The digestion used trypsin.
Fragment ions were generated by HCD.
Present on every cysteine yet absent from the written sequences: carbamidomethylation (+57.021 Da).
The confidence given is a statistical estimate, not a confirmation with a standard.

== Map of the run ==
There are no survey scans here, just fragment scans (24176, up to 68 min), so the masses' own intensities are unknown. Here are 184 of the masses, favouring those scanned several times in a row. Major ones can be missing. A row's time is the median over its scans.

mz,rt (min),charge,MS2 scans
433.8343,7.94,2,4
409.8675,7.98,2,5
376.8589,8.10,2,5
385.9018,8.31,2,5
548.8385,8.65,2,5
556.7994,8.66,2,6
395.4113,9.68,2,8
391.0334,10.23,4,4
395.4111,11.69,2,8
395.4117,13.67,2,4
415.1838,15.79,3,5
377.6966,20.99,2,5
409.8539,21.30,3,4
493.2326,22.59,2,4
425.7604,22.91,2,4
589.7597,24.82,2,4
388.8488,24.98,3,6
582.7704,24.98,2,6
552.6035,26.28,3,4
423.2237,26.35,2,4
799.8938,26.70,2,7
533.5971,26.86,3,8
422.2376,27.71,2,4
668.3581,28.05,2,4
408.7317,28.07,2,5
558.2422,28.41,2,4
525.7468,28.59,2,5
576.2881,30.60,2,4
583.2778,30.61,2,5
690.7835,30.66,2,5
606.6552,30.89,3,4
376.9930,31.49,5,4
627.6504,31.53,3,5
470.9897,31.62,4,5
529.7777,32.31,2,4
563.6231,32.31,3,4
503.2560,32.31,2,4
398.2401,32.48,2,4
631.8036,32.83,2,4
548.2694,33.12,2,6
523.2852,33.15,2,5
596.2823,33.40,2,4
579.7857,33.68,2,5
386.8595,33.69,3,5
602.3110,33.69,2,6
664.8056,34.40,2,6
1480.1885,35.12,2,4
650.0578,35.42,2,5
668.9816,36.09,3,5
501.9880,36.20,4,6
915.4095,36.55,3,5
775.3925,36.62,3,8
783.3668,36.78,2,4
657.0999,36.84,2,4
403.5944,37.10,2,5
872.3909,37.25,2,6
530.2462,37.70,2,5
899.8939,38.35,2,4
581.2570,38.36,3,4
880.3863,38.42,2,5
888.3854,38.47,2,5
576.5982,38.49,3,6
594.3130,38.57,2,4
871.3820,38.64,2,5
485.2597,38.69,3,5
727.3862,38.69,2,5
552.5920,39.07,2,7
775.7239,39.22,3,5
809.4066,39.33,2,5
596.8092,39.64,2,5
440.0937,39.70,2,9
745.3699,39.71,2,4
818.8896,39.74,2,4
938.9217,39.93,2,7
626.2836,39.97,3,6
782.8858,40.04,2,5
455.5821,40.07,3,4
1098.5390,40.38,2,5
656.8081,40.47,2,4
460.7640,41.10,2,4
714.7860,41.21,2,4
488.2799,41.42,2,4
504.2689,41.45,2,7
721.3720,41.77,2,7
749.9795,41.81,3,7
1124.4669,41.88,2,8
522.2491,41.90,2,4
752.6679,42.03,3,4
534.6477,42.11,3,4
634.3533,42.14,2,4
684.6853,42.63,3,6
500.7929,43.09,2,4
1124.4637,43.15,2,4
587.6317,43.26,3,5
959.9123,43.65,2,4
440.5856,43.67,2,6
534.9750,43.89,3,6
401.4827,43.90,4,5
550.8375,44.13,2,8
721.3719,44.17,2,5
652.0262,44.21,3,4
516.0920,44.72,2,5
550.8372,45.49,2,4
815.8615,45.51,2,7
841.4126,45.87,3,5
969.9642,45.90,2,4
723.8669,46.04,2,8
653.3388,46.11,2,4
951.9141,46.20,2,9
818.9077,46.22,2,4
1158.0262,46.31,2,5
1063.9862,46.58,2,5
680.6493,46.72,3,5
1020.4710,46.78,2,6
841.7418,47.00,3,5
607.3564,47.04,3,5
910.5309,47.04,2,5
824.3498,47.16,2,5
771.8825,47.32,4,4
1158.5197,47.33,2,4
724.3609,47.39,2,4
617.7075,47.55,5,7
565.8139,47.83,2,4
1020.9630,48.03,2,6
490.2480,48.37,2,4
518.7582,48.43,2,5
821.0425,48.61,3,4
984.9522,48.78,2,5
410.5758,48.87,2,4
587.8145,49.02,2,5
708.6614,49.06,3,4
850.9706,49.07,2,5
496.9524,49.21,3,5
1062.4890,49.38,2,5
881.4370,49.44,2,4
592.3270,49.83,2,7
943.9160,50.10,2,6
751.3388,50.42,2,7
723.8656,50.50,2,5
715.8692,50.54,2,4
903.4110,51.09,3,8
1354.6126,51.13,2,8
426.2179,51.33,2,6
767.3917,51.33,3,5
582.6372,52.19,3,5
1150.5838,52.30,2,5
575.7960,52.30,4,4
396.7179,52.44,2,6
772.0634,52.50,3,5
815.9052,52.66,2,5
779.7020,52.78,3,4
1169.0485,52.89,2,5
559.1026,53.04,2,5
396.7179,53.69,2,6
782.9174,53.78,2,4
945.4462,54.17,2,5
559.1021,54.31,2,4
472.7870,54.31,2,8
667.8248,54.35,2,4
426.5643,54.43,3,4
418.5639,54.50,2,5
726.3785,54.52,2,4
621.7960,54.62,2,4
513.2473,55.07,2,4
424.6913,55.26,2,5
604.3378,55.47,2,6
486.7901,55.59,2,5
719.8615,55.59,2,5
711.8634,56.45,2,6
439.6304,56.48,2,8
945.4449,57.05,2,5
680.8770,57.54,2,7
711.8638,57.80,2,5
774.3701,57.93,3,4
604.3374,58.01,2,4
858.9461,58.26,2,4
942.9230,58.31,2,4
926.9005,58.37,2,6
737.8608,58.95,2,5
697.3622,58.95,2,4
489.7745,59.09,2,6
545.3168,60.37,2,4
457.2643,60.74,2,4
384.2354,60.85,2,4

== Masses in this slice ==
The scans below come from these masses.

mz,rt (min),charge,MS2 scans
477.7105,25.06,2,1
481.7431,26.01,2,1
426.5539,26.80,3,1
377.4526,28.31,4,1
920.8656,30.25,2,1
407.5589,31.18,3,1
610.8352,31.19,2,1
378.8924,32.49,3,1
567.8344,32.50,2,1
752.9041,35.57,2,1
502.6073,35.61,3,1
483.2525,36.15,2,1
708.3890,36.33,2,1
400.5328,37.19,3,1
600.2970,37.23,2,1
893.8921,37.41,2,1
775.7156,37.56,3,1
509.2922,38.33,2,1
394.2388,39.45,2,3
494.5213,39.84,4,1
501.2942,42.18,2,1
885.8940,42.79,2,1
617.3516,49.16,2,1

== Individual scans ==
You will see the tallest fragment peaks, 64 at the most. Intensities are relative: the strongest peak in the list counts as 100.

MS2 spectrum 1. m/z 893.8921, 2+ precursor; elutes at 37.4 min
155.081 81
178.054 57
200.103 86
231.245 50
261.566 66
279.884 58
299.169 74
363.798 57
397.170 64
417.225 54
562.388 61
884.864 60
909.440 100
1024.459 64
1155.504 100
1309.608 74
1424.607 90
Peak assignments:
909.440 y7
1024.459 y8 +D
1155.504 y9 +M
200.103 b2 +QA
299.169 b3 +V
1424.607 y12-CH4SO
397.170 b4-NH3
884.864 parent-H2O++
Possible sequences:
1. QAVDAM[Oxidation]MDNQETYVR [strong, 90%]

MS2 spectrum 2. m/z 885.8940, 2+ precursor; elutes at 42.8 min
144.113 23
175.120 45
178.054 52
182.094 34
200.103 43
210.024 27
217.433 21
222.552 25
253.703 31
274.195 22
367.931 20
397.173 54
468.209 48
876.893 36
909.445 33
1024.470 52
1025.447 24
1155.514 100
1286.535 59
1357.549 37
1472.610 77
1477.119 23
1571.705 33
Against scan 1, this peptide measures about 16.00 Da lighter. Shared peaks include scan 1's b2, y7, y8 and y9.
Peak assignments:
175.120 y1 +R
909.445 y7
1024.470 y8 +D
1155.514 y9 +M
1286.535 y10 +M
1472.610 y12 +DA
1571.705 y13 +V
200.103 b2 +QA
182.094 b2-H2O
397.173 b4-NH3
468.209 b5-NH3
876.893 parent-H2O++
Possible sequences:
1. QAVDAMMDNQETYVR [very strong, 99%]

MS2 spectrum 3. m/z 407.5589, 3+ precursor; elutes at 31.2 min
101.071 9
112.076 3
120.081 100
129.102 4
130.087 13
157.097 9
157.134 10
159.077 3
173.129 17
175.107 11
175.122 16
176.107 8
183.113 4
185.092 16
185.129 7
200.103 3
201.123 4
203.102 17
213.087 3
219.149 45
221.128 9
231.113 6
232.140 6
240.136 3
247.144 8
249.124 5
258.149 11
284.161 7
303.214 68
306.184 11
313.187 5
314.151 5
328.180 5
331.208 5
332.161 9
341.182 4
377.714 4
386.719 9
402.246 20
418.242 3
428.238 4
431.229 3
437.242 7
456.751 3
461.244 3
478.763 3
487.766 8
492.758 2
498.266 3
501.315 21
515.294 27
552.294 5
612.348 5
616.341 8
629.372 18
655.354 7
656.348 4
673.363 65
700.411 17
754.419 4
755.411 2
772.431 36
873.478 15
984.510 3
Peak assignments:
303.214 y2 +KR
418.242 y3 +D
515.294 y4 +P
258.149 y4++
616.341 y5 +T
673.363 y6 +G
772.431 y7 +V
386.719 y7++
873.478 y8 +T
437.242 y8++
487.766 y9++ +T
247.144 b2 +VF
498.266 y4-NH3
655.354 y6-H2O
328.180 y6-H2O++
754.419 y7-H2O
755.411 y7-NH3
377.714 y7-H2O++
428.238 y8-H2O++
478.763 y9-H2O++
552.294 y10-H2O++
431.229 b4-H2O
219.149 a2
129.102 VG-CO internal
157.097 VG internal
159.077 GT internal
173.129 TV-CO internal
175.107 TT-CO internal
183.113 TV-H2O internal
185.092 PD-CO internal
201.123 TV internal
203.102 TT internal
213.087 PD internal
221.128 FT-CO internal
231.113 FT-H2O internal
249.124 FT internal
341.182 PDK internal
120.081 Imm-F
Possible sequences:
1. VFTTVGTPDKR [very strong, 99%]

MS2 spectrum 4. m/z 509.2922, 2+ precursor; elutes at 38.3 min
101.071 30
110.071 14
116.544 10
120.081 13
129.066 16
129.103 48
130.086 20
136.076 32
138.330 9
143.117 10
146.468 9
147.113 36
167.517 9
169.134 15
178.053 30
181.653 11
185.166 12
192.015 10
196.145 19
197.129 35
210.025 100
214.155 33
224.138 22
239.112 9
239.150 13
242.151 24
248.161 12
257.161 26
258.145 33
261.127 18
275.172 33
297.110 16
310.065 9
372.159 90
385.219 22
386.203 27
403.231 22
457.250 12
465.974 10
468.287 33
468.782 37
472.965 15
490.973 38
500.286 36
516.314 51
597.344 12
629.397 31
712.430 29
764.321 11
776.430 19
Peak assignments:
147.113 y1 +K
275.172 y2 +Q
403.231 y3 +Q
516.314 y4 +L
629.397 y5 +I
776.430 y6 +M[Oxidation]
242.151 b2 +QL
129.103 y1-H2O
130.086 y1-NH3
257.161 y2-H2O
258.145 y2-NH3
385.219 y3-H2O
386.203 y3-NH3
712.430 y6-CH4SO
224.138 b2-H2O
372.159 b3-NH3
597.344 b5-H2O
101.071 a1
214.155 a2
500.286 parent-H2O++
261.127 LM[Oxidation] internal
Possible sequences:
1. QLM[Oxidation]ILQQK [very strong, 99%]

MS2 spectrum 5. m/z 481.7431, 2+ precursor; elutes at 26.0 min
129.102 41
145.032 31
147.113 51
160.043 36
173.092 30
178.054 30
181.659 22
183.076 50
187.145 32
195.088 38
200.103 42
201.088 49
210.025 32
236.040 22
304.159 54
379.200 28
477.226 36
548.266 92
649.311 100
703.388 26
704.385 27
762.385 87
Peak assignments:
147.113 y1 +K
477.226 y4 +SNE
548.266 y5 +A
649.311 y6 +T
762.385 y7 +L
201.088 b2 +EA
129.102 y1-H2O
183.076 b2-H2O
173.092 a2
Possible sequences:
1. EALTASNEK [very strong, 99%]

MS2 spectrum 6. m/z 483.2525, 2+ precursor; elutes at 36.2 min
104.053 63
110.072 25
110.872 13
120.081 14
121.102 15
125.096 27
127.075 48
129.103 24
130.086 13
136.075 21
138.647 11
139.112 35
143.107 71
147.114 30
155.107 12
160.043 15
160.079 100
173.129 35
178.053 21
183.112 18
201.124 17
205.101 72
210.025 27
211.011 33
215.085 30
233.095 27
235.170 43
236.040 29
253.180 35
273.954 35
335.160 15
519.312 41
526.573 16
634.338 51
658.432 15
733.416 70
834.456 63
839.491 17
Peak assignments:
147.114 y1 +K
519.312 y5
634.338 y6 +D
733.416 y7 +V
834.456 y8 +T
233.095 b2 +MT
129.103 y1-H2O
130.086 y1-NH3
201.124 y2-NH3
215.085 b2-H2O
205.101 a2
104.053 Imm-M
Possible sequences:
1. MTVDTSLAK [very strong, 99%]

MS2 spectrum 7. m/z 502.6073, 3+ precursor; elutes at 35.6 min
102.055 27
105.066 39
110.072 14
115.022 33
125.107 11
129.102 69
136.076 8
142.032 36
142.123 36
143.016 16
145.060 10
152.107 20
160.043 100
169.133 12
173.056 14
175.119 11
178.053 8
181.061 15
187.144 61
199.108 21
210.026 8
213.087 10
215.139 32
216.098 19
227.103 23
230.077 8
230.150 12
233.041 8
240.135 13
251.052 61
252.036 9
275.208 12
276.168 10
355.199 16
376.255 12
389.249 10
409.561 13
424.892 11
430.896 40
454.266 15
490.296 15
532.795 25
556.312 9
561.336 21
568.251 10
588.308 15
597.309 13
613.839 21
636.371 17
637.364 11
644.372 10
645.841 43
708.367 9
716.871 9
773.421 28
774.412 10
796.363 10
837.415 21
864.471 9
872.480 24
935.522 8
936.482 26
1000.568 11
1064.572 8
Peak assignments:
175.119 y1 +R
276.168 y2 +T
389.249 y3 +L
490.296 y4 +T
561.336 y5 +A
708.367 y6 +M[Oxidation]
837.415 y7 +E
936.482 y8 +V
1064.572 y9 +K
532.795 y9++
597.309 y10++ +E
645.841 y11++ +P
430.896 y11+++
215.139 b2 +LT
644.372 y6-CH4SO
872.480 y8-CH4SO
588.308 y10-H2O++
613.839 y11-CH4SO++
187.144 a2
355.199 PEK internal
454.266 PEKV internal
102.055 Imm-E
Possible sequences:
1. LTPEKVEM[Oxidation]ATLTR at M+1 [very strong, 99%]

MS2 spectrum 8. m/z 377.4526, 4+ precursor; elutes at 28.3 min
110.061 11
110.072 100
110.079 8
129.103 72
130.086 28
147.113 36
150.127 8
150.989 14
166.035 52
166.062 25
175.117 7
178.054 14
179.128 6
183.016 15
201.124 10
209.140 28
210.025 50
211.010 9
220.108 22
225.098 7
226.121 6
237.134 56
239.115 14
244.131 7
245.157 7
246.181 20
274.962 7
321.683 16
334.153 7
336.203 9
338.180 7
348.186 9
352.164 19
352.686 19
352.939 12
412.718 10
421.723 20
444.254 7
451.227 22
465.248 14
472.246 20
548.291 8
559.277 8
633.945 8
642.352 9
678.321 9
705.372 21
Peak assignments:
147.113 y1 +K
246.181 y2 +V
245.157 y4++ +DK
705.372 y6 +SE
421.723 y7++ +H
472.246 y8++ +T
352.686 y12++++
237.134 b2 +VH
336.203 b3 +V
451.227 b4 +D
226.121 b4++
129.103 y1-H2O
130.086 y1-NH3
179.128 y3-NH3++
412.718 y7-H2O++
209.140 a2
225.098 HS internal
239.115 TH internal
244.131 DK internal
352.164 HVD internal
465.248 HVDI internal
110.072 Imm-H
352.939 y12++++ isotope
Possible sequences:
1. VHVDITHSEDKVK [very strong, 99%]

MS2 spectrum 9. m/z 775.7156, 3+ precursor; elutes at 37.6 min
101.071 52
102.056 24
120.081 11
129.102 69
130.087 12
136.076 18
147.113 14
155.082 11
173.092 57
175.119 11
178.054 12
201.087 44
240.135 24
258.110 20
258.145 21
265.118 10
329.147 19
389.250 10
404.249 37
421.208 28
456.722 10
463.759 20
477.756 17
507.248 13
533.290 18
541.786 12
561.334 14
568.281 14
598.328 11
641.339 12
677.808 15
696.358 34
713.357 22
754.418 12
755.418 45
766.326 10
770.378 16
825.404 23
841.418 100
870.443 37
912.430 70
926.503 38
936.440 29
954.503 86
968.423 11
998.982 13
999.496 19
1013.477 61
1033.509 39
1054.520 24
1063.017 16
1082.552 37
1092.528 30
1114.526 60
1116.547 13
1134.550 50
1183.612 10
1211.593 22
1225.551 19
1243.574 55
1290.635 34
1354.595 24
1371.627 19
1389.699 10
Peak assignments:
147.113 y1 +K
404.249 y3 +KE
533.290 y4 +E
696.358 y5 +Y
825.404 y6 +E
912.430 y7 +S
456.722 y7++
1013.477 y8 +T
507.248 y8++
1114.526 y9 +T
1243.574 y10 +E
1371.627 y11 +Q
998.982 y16++
1063.017 y17++ +Q
201.087 b2 +AE
329.147 b3 +Q
598.328 b5 +IR
713.357 b6 +D
841.418 b7 +Q
421.208 b7++
954.503 b8 +I
477.756 b8++
1082.552 b9 +Q
541.786 b9++
1211.593 b10 +E
129.102 y1-H2O
130.087 y1-NH3
258.145 y2-H2O
1225.551 y10-H2O
1354.595 y11-NH3
677.808 y11-NH3++
1054.520 y17-NH3++
173.092 a2
926.503 a8
1183.612 a10
258.110 EQ internal
101.071 Imm-Q
102.056 Imm-E
136.076 Imm-Y
Possible sequences:
1. AEQIRDQIQETTSEYEKEK [strong, 90%]
Looks chimeric with: KYSQGNVSAVGVTYDGHTALTR (3+), giving y1 175.119, y3 389.250, y5 561.334, y7 755.418, y8 870.443, y9 1033.509, y10 1134.550, y12 1290.635

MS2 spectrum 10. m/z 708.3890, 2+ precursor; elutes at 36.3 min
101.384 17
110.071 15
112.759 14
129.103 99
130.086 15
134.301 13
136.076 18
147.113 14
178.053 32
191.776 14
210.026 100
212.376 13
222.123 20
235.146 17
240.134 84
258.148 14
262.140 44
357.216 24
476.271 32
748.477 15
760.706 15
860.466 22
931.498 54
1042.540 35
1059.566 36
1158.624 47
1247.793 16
Peak assignments:
147.113 y1 +K
262.140 y2 +D
476.271 y4 +TI
860.466 y8
931.498 y9 +A
1059.566 y10 +Q
1158.624 y11 +V
258.148 b2 +EK
357.216 b3 +V
129.103 y1-H2O
130.086 y1-NH3
1042.540 y10-NH3
240.134 b2-H2O
Possible sequences:
1. EKVQAGDVITIDK [very strong, 99%]

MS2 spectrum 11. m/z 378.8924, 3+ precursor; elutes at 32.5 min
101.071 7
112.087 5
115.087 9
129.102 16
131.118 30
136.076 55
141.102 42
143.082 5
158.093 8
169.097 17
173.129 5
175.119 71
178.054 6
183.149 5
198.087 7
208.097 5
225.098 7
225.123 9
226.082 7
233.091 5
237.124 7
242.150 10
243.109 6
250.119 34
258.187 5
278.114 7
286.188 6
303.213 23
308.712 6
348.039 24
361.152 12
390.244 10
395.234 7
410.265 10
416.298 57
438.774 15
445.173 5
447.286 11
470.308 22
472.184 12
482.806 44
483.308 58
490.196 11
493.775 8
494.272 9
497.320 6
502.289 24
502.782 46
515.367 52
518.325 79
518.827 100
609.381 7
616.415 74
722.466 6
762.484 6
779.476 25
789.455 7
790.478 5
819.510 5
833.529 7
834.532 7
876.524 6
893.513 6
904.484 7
Peak assignments:
175.119 y1 +R
303.213 y2 +K
416.298 y3 +L
515.367 y4 +V
258.187 y4++
616.415 y5 +T
308.712 y5++
779.476 y6 +Y
390.244 y6++
893.513 y7 +N
242.150 b2 +LQ
158.093 y1-NH3
286.188 y2-NH3
502.289 y8-H2O++
502.782 y8-NH3++
225.123 b2-NH3
243.109 QN internal
250.119 NY-CO internal
278.114 NY internal
101.071 Imm-Q
112.087 Imm-R-NH3
136.076 Imm-Y
Possible sequences:
1. LQNYTVLKR [very strong, 99%]

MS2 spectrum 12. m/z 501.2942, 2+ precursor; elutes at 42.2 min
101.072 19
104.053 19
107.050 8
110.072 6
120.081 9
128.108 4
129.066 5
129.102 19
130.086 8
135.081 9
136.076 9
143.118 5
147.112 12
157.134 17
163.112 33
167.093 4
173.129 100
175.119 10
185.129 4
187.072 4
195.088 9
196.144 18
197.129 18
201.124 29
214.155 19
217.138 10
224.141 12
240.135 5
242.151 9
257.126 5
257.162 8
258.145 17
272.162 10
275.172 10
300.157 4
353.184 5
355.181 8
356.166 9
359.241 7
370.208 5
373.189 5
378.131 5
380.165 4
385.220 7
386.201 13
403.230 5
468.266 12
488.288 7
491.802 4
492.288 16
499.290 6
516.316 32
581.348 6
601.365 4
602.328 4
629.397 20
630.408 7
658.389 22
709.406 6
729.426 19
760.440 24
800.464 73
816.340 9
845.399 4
Against scan 4, this peptide measures about 16.00 Da lighter. Shared peaks include scan 4's b2, y1, y2, y3, y4 and y5. Shifted by that mass: scan 4's y6 to 760.440.
Peak assignments:
147.112 y1 +K
275.172 y2 +Q
403.230 y3 +Q
516.316 y4 +L
629.397 y5 +I
760.440 y6 +M
242.151 b2 +QL
373.189 b3 +M
129.102 y1-H2O
130.086 y1-NH3
257.162 y2-H2O
258.145 y2-NH3
385.220 y3-H2O
386.201 y3-NH3
499.290 y4-NH3
224.141 b2-H2O
355.181 b3-H2O
356.166 b3-NH3
468.266 b4-H2O
581.348 b5-H2O
709.406 b6-H2O
101.072 a1
214.155 a2
492.288 parent-H2O++
370.208 LQQ internal
104.053 Imm-M
Possible sequences:
1. QLMILQQK [very strong, 99%]

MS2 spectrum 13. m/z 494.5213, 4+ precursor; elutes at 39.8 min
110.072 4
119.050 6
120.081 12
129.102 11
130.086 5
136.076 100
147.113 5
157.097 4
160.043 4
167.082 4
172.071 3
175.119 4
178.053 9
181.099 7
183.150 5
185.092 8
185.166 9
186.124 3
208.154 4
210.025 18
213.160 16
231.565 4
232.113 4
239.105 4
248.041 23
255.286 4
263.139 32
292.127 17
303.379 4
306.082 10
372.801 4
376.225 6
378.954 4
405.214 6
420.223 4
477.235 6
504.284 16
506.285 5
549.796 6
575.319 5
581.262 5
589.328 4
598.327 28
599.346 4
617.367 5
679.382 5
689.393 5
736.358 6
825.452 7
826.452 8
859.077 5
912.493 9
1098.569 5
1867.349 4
Peak assignments:
147.113 y1 +K
575.319 y5
825.452 y7 +HL
912.493 y8 +S
506.285 y9++ +V
549.796 y10++ +S
598.327 y11++ +P
213.160 b2 +IV
376.225 b3 +Y
504.284 b4 +Q
617.367 b5 +I
129.102 y1-H2O
130.086 y1-NH3
589.328 y11-H2O++
599.346 b5-H2O
185.166 a2
157.097 PS-CO internal
167.082 PS-H2O internal
185.092 PS internal
186.124 GK internal
263.139 VY internal
292.127 YQ internal
405.214 YQI internal
110.072 Imm-H
136.076 Imm-Y
Possible sequences:
1. IVYQIYPSVSHLDQGKK [very strong, 99%]

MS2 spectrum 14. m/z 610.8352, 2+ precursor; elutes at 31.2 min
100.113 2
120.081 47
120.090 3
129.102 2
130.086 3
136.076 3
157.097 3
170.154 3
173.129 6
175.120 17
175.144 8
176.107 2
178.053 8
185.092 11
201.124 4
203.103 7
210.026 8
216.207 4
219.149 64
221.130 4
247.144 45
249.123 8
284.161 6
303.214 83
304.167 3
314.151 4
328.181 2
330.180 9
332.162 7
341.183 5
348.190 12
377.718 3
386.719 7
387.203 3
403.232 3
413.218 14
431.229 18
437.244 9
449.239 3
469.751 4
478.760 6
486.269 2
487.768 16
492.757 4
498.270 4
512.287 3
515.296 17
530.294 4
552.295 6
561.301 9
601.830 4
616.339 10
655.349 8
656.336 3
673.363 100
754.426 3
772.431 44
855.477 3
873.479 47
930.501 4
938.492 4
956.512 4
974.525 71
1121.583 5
Same neutral mass as scan 3, at another charge and at about the same time. Recurring here: scan 3's y4, y5, y6, y7, y7++, y8, y8++ and y9++.
Peak assignments:
175.120 y1 +R
303.214 y2 +K
515.296 y4 +PD
616.339 y5 +T
673.363 y6 +G
772.431 y7 +V
386.719 y7++
873.479 y8 +T
437.244 y8++
974.525 y9 +T
487.768 y9++
561.301 y10++ +F
247.144 b2 +VF
348.190 b3 +T
449.239 b4 +T
498.270 y4-NH3
655.349 y6-H2O
656.336 y6-NH3
328.181 y6-H2O++
754.426 y7-H2O
377.718 y7-H2O++
956.512 y9-H2O
478.760 y9-H2O++
552.295 y10-H2O++
330.180 b3-H2O
431.229 b4-H2O
530.294 b5-H2O
219.149 a2
601.830 parent-H2O++
129.102 VG-CO internal
157.097 VG internal
173.129 TV-CO internal
185.092 TT-H2O internal
201.124 TV internal
203.103 TT internal
221.130 FT-CO internal
249.123 FT internal
341.183 PDK internal
120.081 Imm-F
Possible sequences:
1. VFTTVGTPDKR [very strong, 99%]

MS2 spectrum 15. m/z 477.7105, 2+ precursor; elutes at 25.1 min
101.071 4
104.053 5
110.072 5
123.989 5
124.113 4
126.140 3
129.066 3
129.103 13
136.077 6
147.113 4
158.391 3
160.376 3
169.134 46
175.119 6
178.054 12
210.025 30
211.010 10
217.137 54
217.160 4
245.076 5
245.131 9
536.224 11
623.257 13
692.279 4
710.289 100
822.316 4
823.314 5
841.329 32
Peak assignments:
175.119 y1 +R
536.224 y5
623.257 y6 +S
710.289 y7 +S
841.329 y8 +M
245.131 b2 +IM
692.279 y7-H2O
823.314 y8-H2O
217.137 a2
104.053 Imm-M
Possible sequences:
1. IMSSGCGSR [very strong, 98%]

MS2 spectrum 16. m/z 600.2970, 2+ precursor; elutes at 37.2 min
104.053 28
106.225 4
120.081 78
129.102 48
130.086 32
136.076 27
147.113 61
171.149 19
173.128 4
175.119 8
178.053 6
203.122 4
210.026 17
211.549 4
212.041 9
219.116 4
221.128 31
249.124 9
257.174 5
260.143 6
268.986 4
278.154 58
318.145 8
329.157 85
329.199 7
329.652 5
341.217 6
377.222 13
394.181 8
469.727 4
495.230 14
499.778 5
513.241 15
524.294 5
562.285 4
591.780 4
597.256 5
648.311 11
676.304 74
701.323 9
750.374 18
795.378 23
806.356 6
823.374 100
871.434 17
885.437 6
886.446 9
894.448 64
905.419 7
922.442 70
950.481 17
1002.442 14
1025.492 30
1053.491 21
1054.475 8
Peak assignments:
147.113 y1 +K
278.154 y2 +M
377.222 y3 +V
524.294 y4 +F
871.434 y7 +PSY
329.157 b3 +RGD
513.241 b5 +PS
676.304 b6 +Y
823.374 b7 +F
922.442 b8 +V
1053.491 b9 +M
129.102 y1-H2O
130.086 y1-NH3
260.143 y2-H2O
495.230 b5-H2O
329.652 b6-H2O++
905.419 b8-NH3
648.311 a6
795.378 a7
894.448 a8
1025.492 a9
591.780 parent-NH3++
104.053 Imm-M
120.081 Imm-F
136.076 Imm-Y
Possible sequences:
1. RGDPSYFVMK [very strong, 99%]

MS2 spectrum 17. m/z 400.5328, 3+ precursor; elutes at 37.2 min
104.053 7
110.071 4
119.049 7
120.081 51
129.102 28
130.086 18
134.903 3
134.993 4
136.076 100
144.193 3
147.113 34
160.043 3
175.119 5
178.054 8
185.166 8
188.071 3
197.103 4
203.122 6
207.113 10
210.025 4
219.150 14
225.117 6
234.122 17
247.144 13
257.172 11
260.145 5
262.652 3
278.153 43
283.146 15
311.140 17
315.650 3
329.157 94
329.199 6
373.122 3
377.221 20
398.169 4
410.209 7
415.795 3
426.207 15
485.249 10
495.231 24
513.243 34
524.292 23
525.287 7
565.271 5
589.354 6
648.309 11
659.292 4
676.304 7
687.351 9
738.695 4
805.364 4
Same neutral mass as scan 16, at another charge and at about the same time. The peaks in common include that scan's b3, b5, b6, y1, y2, y3 and y4.
Peak assignments:
147.113 y1 +K
278.153 y2 +M
377.221 y3 +V
524.292 y4 +F
262.652 y4++
687.351 y5 +Y
329.157 b3 +RGD
426.207 b4 +P
513.243 b5 +S
676.304 b6 +Y
129.102 y1-H2O
130.086 y1-NH3
260.145 y2-H2O
197.103 b2-NH3
311.140 b3-H2O
495.231 b5-H2O
805.364 b7-H2O
485.249 a5
648.309 a6
219.150 FV-CO internal
247.144 FV internal
398.169 SYF internal
410.209 YFV internal
104.053 Imm-M
120.081 Imm-F
136.076 Imm-Y
Possible sequences:
1. RGDPSYFVMK [very strong, 99%]

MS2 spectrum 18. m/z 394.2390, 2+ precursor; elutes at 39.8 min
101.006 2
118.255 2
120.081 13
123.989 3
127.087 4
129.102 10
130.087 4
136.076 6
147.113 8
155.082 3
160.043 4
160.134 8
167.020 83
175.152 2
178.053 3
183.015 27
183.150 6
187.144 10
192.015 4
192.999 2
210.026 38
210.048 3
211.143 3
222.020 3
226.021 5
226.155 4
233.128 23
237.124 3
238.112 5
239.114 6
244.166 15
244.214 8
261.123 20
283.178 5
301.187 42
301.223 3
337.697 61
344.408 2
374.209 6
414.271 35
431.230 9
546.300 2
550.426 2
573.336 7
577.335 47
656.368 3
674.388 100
Peak assignments:
147.113 y1 +K
244.166 y2 +P
301.187 y3 +G
414.271 y4 +I
577.335 y5 +Y
674.388 y6 +P
337.697 y6++
211.143 b2 +IP
374.209 b3 +Y
129.102 y1-H2O
130.087 y1-NH3
226.155 y2-H2O
283.178 y3-H2O
183.150 a2
127.087 GP-CO internal
155.082 GP internal
233.128 PY-CO internal
261.123 PY internal
431.230 PYIG internal
136.076 Imm-Y
Possible sequences:
1. IPYIGPK [very strong, 98%]

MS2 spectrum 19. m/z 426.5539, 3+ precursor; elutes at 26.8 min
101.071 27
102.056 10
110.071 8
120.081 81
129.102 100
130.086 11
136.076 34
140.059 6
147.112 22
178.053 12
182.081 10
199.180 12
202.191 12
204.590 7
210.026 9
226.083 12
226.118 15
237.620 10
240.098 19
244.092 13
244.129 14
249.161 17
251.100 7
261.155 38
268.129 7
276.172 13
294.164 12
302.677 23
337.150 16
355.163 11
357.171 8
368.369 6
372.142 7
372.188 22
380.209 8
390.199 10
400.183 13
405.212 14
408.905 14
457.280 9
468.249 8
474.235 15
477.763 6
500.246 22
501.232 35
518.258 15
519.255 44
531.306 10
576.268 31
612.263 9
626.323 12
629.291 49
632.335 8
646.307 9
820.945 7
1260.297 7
Peak assignments:
147.112 y1 +K
261.155 y2 +N
390.199 y3 +E
518.258 y4 +Q
646.307 y5 +Q
380.209 y6++ +I
276.172 b2 +FK
405.212 b3 +E
519.255 b4 +N
632.335 b5 +I
129.102 y1-H2O
130.086 y1-NH3
244.129 y2-NH3
372.188 y3-H2O
500.246 y4-H2O
501.232 y4-NH3
629.291 y5-NH3
226.083 EN-H2O internal
244.092 EN internal
101.071 Imm-Q
102.056 Imm-E
120.081 Imm-F
Possible sequences:
1. FKENIQQENK [very strong, 99%]

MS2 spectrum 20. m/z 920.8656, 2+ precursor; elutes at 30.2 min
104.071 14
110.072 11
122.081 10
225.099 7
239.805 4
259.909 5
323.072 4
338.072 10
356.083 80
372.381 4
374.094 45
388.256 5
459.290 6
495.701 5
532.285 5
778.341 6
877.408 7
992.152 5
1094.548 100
Peak assignments: none
Possible sequences: unidentified

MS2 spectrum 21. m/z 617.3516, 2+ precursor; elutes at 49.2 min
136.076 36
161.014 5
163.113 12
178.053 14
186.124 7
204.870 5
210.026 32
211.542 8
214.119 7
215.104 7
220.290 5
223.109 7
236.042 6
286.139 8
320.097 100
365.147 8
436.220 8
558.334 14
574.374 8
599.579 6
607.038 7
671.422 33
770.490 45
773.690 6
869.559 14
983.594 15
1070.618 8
Peak assignments:
558.334 y5
671.422 y6 +I
770.490 y7 +V
869.559 y8 +V
983.594 y9 +N
365.147 b3 +YSN
223.109 a2
186.124 NV-CO internal
214.119 NV internal
136.076 Imm-Y
Possible sequences:
1. YSNVVINLVGR [very strong, 99%]

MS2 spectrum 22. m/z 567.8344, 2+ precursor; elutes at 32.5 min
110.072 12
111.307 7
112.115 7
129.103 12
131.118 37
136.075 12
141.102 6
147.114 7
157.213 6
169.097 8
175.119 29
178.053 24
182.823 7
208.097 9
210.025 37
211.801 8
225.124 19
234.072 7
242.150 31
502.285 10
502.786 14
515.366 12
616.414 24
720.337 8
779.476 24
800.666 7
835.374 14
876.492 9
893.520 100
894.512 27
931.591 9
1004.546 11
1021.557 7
Same neutral mass as scan 11, at another charge and at about the same time. The peaks in common include scan 11's b2, y1, y4, y5, y6 and y7.
Peak assignments:
175.119 y1 +R
515.366 y4 +VLK
616.414 y5 +T
779.476 y6 +Y
893.520 y7 +N
242.150 b2 +LQ
876.492 y7-NH3
1004.546 y8-NH3
502.285 y8-H2O++
225.124 b2-NH3
136.075 Imm-Y
Possible sequences:
1. LQNYTVLKR [very strong, 99%]

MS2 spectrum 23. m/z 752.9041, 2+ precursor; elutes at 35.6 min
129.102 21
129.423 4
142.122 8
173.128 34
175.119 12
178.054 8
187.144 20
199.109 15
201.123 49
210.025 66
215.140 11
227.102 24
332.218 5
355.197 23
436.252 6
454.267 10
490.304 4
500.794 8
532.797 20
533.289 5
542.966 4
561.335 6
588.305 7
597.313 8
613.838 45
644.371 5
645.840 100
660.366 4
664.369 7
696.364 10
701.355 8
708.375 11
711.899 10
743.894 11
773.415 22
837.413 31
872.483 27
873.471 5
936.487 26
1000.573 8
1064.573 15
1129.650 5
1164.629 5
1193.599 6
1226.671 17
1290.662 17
Peak assignments:
175.119 y1 +R
490.304 y4 +TLT
561.335 y5 +A
708.375 y6 +M[Oxidation]
837.413 y7 +E
936.487 y8 +V
1064.573 y9 +K
532.797 y9++
1193.599 y10 +E
597.313 y10++
1290.662 y11 +P
645.840 y11++
696.364 y12++ +T
215.140 b2 +LT
644.371 y6-CH4SO
773.415 y7-CH4SO
872.483 y8-CH4SO
1000.573 y9-CH4SO
500.794 y9-CH4SO++
588.305 y10-H2O++
1226.671 y11-CH4SO
613.838 y11-CH4SO++
664.369 y12-CH4SO++
187.144 a2
743.894 parent-H2O++
199.109 TP internal
227.102 PE internal
355.197 PEK internal
454.267 PEKV internal
Possible sequences:
1. LTPEKVEM[Oxidation]ATLTR [very strong, 99%]

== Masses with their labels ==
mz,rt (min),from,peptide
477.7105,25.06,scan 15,IMSSGCGSR
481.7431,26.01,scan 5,EALTASNEK
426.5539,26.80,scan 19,FKENIQQENK
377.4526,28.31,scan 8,VHVDITHSEDKVK
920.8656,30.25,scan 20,unassigned
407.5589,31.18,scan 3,VFTTVGTPDKR
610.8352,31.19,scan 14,VFTTVGTPDKR
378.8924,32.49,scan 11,LQNYTVLKR
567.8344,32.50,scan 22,LQNYTVLKR
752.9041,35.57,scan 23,LTPEKVEM[Oxidation]ATLTR
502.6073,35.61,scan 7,LTPEKVEM[Oxidation]ATLTR at M+1
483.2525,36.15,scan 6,MTVDTSLAK
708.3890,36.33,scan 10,EKVQAGDVITIDK
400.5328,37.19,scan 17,RGDPSYFVMK
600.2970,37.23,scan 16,RGDPSYFVMK
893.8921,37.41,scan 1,QAVDAM[Oxidation]MDNQETYVR
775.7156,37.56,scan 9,AEQIRDQIQETTSEYEKEK
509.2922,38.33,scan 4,QLM[Oxidation]ILQQK
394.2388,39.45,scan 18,IPYIGPK
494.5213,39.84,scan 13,IVYQIYPSVSHLDQGKK
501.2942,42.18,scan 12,QLMILQQK
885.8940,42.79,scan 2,QAVDAMMDNQETYVR
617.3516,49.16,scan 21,YSNVVINLVGR